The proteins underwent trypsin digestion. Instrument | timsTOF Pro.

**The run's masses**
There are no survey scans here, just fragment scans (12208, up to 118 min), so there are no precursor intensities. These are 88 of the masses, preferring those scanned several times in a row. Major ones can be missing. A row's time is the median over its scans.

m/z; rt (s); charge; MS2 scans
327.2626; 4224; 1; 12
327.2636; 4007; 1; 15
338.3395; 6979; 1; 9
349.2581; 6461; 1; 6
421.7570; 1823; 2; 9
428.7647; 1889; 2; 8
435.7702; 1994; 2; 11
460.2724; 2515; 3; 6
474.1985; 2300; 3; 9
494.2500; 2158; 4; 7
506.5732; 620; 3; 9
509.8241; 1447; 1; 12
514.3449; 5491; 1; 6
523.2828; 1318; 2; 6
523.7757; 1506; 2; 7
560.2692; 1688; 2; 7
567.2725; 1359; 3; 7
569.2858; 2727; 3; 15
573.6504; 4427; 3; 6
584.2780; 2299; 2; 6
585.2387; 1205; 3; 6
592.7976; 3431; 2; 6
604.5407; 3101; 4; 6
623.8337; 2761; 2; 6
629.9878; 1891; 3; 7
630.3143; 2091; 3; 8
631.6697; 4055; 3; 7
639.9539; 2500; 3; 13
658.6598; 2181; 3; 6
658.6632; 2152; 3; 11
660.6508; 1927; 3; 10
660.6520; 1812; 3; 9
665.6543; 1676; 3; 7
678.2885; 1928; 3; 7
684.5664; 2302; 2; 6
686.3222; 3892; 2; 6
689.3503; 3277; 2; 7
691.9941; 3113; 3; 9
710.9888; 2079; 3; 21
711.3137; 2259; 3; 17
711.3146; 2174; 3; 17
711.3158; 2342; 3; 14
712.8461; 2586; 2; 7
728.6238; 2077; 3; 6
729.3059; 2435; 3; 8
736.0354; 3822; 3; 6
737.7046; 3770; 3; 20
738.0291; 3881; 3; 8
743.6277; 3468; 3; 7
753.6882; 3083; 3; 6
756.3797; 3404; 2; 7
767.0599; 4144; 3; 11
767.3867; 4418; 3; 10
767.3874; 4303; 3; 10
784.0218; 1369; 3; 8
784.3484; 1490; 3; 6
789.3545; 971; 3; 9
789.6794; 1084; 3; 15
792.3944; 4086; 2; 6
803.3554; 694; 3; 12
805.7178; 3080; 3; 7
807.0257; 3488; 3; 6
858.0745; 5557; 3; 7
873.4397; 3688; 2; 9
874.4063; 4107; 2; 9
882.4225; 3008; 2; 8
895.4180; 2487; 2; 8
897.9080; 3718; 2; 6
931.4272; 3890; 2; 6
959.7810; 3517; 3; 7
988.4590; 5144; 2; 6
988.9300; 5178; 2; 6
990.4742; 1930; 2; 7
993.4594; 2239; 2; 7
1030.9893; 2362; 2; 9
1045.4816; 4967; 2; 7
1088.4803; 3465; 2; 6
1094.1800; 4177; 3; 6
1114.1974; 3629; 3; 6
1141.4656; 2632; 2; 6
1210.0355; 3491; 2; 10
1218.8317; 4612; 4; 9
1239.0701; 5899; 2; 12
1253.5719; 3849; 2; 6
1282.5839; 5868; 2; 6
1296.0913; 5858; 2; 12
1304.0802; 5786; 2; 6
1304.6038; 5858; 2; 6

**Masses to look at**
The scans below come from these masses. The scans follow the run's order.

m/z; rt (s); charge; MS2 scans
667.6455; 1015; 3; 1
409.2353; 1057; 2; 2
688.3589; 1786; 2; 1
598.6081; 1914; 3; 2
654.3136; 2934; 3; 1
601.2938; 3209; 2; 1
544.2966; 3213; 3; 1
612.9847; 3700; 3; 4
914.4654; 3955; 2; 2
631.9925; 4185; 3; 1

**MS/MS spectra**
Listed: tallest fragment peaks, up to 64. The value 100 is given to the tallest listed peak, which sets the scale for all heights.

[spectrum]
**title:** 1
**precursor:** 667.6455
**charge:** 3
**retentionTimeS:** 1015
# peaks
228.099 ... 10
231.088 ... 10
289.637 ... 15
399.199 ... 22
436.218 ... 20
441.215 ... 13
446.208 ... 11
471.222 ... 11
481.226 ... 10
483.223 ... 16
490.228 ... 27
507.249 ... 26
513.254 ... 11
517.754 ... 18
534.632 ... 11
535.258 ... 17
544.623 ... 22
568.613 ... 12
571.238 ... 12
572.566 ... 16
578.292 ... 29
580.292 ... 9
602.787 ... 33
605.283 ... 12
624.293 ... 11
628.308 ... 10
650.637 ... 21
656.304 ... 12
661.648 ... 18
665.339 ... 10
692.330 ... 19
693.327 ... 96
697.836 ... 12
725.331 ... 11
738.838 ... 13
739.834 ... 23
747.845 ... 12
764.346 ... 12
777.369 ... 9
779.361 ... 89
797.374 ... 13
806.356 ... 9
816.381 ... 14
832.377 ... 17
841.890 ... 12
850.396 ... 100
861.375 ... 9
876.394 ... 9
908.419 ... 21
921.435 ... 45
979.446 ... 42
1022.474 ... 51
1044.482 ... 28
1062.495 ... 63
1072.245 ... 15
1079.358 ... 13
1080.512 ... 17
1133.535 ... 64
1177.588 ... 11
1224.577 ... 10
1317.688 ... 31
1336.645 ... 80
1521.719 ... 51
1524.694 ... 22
Top hit: (cam)-SRAYSASQATAASNAASSSR
Confidence: 55%
Not ruled out: something else (confidence 45%)
Explained peaks: 436.218 -> y4, 481.226 -> b9-H2O²⁺, 490.228 -> b9²⁺, 507.249 -> y5, 535.258 -> b4, 578.292 -> y6, 602.787 -> b12-H2O²⁺, 661.648 -> precursor-H2O³⁺, 692.330 -> y7, 693.327 -> b6, 725.331 -> y16-NH3²⁺, 738.838 -> b15-H2O²⁺, 747.845 -> b15²⁺, 779.361 -> y8, 806.356 -> y17-H2O²⁺, 832.377 -> y9-H2O, 841.890 -> y18-H2O²⁺, 850.396 -> y9, 861.375 -> b18-H2O²⁺, 908.419 -> b8, 921.435 -> y10, 979.446 -> b9, 1022.474 -> y11, 1062.495 -> b10-H2O, 1080.512 -> b10, 1133.535 -> b11-H2O

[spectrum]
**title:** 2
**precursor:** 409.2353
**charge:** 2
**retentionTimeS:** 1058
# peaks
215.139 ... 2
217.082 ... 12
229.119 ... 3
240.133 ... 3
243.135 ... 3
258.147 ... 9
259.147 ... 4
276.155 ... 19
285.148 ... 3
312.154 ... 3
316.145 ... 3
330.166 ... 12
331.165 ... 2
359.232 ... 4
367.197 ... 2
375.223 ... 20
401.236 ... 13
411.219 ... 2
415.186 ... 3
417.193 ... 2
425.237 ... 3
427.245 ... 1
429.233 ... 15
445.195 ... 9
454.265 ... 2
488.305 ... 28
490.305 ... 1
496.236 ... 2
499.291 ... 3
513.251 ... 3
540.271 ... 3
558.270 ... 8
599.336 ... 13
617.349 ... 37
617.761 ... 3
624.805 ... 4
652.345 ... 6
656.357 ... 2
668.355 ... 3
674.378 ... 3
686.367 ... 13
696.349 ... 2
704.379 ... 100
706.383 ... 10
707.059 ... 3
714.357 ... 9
Top hit: LSEIVEK
Confidence: 99%
Explained peaks: 215.139 -> int. EI-CO, 217.082 -> int. SE, 229.119 -> int. VE, 243.135 -> int. EI, 258.147 -> y2-H2O, 276.155 -> y2, 312.154 -> b3-H2O, 330.166 -> b3, 375.223 -> y3, 425.237 -> b4-H2O, 429.233 -> int. SEIV, 488.305 -> y4, 599.336 -> y5-H2O, 617.349 -> y5, 686.367 -> y6-H2O, 704.379 -> y6

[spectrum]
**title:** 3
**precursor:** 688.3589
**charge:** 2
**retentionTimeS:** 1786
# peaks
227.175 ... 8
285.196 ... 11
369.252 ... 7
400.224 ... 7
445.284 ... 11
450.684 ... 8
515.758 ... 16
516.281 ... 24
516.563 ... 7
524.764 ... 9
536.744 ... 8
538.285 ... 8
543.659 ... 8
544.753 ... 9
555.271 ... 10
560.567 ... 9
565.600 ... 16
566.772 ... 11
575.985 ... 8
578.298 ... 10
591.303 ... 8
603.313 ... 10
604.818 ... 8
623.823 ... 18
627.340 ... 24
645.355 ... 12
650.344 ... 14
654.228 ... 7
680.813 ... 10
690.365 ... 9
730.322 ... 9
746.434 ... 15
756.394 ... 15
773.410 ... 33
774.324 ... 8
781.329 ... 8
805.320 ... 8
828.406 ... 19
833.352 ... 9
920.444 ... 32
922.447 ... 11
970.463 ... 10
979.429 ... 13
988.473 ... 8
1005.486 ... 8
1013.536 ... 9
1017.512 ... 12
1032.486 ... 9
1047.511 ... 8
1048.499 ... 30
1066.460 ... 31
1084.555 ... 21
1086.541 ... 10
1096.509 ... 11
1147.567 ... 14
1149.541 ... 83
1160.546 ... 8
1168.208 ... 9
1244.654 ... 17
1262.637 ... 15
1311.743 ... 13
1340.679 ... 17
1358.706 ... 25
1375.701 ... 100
Top hit: LLTQM(ox)QEAGIAGK
Confidence: 99%
Explained peaks: 227.175 -> b2, 445.284 -> y5, 515.758 -> y10-H2O²⁺, 524.764 -> y10²⁺, 566.772 -> y11-NH3²⁺, 603.313 -> b5, 627.340 -> y7-H2O, 645.355 -> y7, 756.394 -> y8-NH3, 773.410 -> y8, 920.444 -> y9, 970.463 -> b9-H2O, 988.473 -> b9, 1048.499 -> y10, 1149.541 -> y11, 1262.637 -> y12

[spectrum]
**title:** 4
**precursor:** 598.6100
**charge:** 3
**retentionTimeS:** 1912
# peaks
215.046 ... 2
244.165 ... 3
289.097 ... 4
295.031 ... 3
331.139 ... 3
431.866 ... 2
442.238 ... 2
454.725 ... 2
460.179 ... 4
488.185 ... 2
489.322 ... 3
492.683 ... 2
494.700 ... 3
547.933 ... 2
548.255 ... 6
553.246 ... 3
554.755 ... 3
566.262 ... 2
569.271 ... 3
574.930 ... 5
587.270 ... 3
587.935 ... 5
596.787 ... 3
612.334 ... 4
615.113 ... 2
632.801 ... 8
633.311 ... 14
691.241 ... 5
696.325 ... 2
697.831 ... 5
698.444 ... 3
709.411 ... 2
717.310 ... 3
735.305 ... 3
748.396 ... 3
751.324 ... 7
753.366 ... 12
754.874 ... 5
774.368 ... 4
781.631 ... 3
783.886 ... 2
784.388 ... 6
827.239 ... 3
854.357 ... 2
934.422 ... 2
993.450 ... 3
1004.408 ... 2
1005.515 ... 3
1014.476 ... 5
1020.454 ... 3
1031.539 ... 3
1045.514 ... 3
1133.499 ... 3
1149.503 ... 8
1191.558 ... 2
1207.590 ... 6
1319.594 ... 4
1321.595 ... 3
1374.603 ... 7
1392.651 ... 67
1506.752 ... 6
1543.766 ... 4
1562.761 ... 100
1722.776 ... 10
Top hit: AC(cam)GIEGVRPGTYC(cam)EPK
Confidence: 90%
Explained peaks: 244.165 -> y2, 289.097 -> b3, 331.139 -> int. C(cam)GI, 442.238 -> int. EGVR, 574.930 -> y15³⁺, 753.366 -> y13²⁺, 854.357 -> y7, 1392.651 -> y12, 1562.761 -> y14, 1722.776 -> y15

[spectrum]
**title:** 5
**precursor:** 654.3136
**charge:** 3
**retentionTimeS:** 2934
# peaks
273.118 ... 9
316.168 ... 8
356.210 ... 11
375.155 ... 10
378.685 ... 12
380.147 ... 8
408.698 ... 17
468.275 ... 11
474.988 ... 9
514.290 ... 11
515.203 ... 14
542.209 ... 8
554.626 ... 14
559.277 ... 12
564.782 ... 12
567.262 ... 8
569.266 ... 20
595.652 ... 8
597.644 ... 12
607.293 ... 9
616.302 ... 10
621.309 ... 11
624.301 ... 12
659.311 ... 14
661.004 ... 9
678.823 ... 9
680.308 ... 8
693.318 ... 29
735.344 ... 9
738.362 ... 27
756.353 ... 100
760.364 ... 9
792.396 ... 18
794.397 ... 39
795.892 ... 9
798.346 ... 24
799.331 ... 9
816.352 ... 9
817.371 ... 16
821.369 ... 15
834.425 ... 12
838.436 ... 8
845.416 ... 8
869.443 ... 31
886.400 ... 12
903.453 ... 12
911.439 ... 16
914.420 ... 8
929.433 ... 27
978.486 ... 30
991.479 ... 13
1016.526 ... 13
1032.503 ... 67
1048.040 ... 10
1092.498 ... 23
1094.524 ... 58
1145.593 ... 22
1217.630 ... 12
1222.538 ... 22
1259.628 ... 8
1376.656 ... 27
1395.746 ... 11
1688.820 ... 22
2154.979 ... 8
Top hit: GGASVNVC(cam)ALYLPNSSHSK
Confidence: 90%
Explained peaks: 273.118 -> b4, 378.685 -> y7²⁺, 564.782 -> y10-NH3²⁺, 616.302 -> y17³⁺, 659.311 -> y6, 680.308 -> y12-NH3²⁺, 738.362 -> y13²⁺, 756.353 -> y7, 798.346 -> b9-H2O, 799.331 -> b9-NH3, 816.352 -> b9, 869.443 -> y8, 911.439 -> b10-H2O, 929.433 -> b10, 1032.503 -> y9, 1092.498 -> b11, 1145.593 -> y10, 1376.656 -> y12, 1688.820 -> y15

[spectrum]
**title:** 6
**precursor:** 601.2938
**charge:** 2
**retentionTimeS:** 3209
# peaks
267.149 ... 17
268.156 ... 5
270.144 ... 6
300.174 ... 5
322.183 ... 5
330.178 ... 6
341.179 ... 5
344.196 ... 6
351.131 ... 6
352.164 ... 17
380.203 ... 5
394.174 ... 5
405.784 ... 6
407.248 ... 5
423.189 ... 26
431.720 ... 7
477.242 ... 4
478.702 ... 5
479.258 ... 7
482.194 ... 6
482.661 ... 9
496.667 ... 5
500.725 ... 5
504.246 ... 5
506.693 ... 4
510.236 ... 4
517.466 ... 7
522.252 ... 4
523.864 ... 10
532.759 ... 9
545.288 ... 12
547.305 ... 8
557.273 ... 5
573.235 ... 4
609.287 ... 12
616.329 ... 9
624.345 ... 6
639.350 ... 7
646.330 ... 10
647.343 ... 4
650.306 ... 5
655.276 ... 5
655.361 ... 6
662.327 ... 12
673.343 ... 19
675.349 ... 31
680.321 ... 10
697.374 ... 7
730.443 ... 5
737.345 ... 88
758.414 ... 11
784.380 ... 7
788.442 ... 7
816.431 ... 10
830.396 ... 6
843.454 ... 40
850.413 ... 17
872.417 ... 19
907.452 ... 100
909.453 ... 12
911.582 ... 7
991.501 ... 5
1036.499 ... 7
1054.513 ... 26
Top hit: FFGLGASVM(ox)EK
Confidence: 99%
Explained peaks: 267.149 -> a2, 352.164 -> b3, 423.189 -> y3, 504.246 -> y4-H2O, 522.252 -> y4, 545.288 -> y5-CH4SO, 609.287 -> y5, 616.329 -> y6-CH4SO, 662.327 -> b7-H2O, 673.343 -> y7-CH4SO, 680.321 -> y6, 737.345 -> y7, 843.454 -> y9-CH4SO, 850.413 -> y8, 907.452 -> y9, 1036.499 -> y10-H2O, 1054.513 -> y10

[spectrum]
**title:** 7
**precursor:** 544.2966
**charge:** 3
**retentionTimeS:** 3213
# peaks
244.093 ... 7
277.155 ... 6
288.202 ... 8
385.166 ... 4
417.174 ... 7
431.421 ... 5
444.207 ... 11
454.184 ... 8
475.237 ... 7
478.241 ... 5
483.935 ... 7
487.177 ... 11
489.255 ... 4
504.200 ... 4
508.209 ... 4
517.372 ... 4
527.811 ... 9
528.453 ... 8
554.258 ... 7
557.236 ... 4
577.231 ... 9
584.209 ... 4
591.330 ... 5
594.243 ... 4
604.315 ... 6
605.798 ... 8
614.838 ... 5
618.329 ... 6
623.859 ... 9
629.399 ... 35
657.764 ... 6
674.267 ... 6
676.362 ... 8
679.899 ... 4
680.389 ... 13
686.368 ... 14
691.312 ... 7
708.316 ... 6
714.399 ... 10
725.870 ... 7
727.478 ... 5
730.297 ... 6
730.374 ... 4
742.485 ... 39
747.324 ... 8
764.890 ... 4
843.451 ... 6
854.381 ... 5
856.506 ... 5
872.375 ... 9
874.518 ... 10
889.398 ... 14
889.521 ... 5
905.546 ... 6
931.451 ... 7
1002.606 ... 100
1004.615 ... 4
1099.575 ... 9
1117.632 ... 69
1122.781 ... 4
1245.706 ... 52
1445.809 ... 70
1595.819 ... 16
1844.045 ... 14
Top hit: GQSLQDPYLNVLRK
Confidence: 99%
Explained peaks: 244.093 -> int. QD, 277.155 -> int. YL, 444.207 -> int. SLQD, 614.838 -> y10-NH3²⁺, 629.399 -> y5, 679.899 -> y11²⁺, 714.399 -> y12-H2O²⁺, 742.485 -> y6, 872.375 -> b8-NH3, 889.398 -> b8, 905.546 -> y7, 1002.606 -> y8, 1117.632 -> y9, 1245.706 -> y10, 1445.809 -> y12

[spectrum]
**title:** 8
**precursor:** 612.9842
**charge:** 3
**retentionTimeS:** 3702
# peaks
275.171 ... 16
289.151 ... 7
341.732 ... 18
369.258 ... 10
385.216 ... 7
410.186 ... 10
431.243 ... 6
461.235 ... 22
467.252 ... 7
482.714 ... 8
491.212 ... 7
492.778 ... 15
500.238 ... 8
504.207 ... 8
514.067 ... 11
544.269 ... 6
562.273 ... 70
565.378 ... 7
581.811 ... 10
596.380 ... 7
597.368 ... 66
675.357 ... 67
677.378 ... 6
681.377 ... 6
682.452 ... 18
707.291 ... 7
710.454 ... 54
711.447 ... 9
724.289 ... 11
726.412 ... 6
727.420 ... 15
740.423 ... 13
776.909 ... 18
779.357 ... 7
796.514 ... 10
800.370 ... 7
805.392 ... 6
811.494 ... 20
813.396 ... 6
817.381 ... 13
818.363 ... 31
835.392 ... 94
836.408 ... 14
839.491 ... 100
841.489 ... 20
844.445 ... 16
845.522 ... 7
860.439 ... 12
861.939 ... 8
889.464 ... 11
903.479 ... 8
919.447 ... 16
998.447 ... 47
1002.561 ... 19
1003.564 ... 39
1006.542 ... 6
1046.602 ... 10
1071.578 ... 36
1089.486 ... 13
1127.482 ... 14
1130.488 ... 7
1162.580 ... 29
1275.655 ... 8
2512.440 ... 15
Top hit: VLRDLIEYC(cam)LTEGQK
Confidence: 99%
Explained peaks: 275.171 -> y2, 369.258 -> b3, 385.216 -> int. LRD, 461.235 -> y4, 467.252 -> b4-NH3, 491.212 -> y8-NH3²⁺, 492.778 -> b8-H2O²⁺, 504.207 -> int. C(cam)LTE, 544.269 -> y5-H2O, 562.273 -> y5, 581.811 -> b9²⁺, 597.368 -> b5, 675.357 -> y6, 682.452 -> a6, 710.454 -> b6, 811.494 -> a7, 817.381 -> y7-H2O, 818.363 -> y7-NH3, 835.392 -> y7, 839.491 -> b7, 860.439 -> y14-H2O²⁺, 998.447 -> y8, 1002.561 -> b8, 1127.482 -> y9, 1162.580 -> b9, 1275.655 -> b10

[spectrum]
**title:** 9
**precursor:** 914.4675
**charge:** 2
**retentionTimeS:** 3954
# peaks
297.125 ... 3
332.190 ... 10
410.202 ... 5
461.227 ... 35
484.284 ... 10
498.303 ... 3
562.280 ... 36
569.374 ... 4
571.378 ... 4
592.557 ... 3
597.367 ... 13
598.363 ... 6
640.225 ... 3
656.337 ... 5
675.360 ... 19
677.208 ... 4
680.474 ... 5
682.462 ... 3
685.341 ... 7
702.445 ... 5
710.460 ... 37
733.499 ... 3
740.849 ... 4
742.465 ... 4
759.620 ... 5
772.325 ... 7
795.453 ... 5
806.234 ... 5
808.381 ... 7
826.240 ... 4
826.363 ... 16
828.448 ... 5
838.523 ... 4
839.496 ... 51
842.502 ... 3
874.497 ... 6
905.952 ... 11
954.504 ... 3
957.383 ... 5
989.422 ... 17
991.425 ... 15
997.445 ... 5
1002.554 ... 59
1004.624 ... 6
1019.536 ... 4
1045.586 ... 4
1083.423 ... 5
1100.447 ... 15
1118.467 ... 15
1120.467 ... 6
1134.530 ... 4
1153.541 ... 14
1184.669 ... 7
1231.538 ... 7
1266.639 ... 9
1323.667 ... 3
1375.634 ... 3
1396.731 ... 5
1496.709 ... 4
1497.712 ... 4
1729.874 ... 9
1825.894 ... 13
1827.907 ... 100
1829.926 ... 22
Against scan 8, the neutral mass is about 9.01 Da lighter. Shared peaks include that scan's b5, b6, b7, b8, y4, y5 and y6. Shifted by that mass: scan 8's b10 to 1266.639, y7 to 826.363, y8 to 989.422, y9 to 1118.467.
Top hit: VLRDLIEYC(triox)LTEGQK
Confidence: 90%
Explained peaks: 332.190 -> y3, 461.227 -> y4, 484.284 -> b4, 498.303 -> int. LRDL, 562.280 -> y5, 569.374 -> a5, 597.367 -> b5, 675.360 -> y6, 710.460 -> b6, 808.381 -> y13²⁺, 826.363 -> y7, 839.496 -> b7, 905.952 -> precursor-NH3²⁺, 989.422 -> y8, 1002.554 -> b8, 1100.447 -> y9-H2O, 1118.467 -> y9, 1153.541 -> b9, 1231.538 -> y10, 1266.639 -> b10, 1496.709 -> b12, 1497.712 -> b12+i, 1827.907 -> precursor

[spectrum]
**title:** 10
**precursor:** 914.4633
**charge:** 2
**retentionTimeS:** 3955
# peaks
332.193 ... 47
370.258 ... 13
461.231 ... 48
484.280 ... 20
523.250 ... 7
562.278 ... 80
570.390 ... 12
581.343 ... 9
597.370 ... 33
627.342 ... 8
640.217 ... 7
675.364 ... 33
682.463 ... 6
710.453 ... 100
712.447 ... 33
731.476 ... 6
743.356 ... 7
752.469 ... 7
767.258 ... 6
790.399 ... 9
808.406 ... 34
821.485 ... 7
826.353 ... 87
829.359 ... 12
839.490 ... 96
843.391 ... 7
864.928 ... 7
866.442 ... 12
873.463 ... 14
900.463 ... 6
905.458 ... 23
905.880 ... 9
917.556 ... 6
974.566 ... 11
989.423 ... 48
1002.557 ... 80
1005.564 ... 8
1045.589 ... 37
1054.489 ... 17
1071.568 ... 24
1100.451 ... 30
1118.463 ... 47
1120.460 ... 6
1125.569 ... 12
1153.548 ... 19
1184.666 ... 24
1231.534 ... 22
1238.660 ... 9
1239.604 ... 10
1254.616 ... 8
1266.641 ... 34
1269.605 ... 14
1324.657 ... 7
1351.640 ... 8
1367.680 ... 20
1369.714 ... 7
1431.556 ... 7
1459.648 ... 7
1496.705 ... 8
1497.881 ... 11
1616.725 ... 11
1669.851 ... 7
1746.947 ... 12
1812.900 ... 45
Same precursor as scan 9 and at about the same time. The peaks in common include scan 9's y3, y4, y5, y6, y7, y8, y9 and y10.
Top hit: VLRDLIEYC(triox)LTEGQK
Confidence: 90%
Explained peaks: 332.193 -> y3, 461.231 -> y4, 484.280 -> b4, 562.278 -> y5, 597.370 -> b5, 675.364 -> y6, 710.453 -> b6, 821.485 -> b7-H2O, 826.353 -> y7, 839.490 -> b7, 864.928 -> y14²⁺, 905.458 -> precursor-H2O²⁺, 974.566 -> a8, 989.423 -> y8, 1002.557 -> b8, 1100.451 -> y9-H2O, 1118.463 -> y9, 1153.548 -> b9, 1231.534 -> y10, 1266.641 -> b10, 1367.680 -> b11, 1459.648 -> y12, 1496.705 -> b12

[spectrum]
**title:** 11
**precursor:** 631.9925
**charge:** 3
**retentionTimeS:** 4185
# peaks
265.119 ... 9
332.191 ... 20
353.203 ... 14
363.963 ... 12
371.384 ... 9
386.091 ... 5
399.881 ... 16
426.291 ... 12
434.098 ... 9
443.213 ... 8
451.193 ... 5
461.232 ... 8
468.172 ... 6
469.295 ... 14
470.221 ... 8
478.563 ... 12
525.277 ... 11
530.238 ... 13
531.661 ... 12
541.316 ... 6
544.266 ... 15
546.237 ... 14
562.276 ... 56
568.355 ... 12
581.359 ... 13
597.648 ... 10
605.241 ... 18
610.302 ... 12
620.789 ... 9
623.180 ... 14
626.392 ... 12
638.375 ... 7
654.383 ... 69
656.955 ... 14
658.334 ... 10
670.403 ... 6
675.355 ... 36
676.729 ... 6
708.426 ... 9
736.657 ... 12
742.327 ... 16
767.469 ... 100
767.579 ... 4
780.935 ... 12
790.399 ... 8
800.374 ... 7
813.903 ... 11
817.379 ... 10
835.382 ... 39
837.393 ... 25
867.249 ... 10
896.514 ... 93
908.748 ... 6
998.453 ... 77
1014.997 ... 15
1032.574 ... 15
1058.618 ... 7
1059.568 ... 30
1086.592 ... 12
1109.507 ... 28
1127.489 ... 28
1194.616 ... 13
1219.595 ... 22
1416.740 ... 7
Top hit: (cam)-VLRDLIEYC(cam)LTEGQK
Confidence: 25%
Not ruled out: VLRD(cam)LIEYC(cam)LTEGQK (confidence 20%); something else (confidence 55%)
Explained peaks under the best match: 332.191 -> y3, 443.213 -> y4-H2O, 461.232 -> y4, 544.266 -> y5-H2O, 562.276 -> y5, 610.302 -> b9²⁺, 620.789 -> y10²⁺, 626.392 -> a5, 654.383 -> b5, 658.334 -> y6-NH3, 675.355 -> y6, 767.469 -> b6, 817.379 -> y7-H2O, 835.382 -> y7, 896.514 -> b7, 998.453 -> y8, 1059.568 -> b8, 1127.489 -> y9, 1219.595 -> b9

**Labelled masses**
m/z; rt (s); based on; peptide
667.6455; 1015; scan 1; (cam)-SRAYSASQATAASNAASSSR (uncertain)
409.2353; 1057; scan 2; LSEIVEK
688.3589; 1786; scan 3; LLTQM(ox)QEAGIAGK
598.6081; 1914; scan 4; AC(cam)GIEGVRPGTYC(cam)EPK
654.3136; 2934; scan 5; GGASVNVC(cam)ALYLPNSSHSK
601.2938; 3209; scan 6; FFGLGASVM(ox)EK
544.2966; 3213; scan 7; GQSLQDPYLNVLRK
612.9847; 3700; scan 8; VLRDLIEYC(cam)LTEGQK
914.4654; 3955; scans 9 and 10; VLRDLIEYC(triox)LTEGQK
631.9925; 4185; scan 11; (cam)-VLRDLIEYC(cam)LTEGQK (only a guess)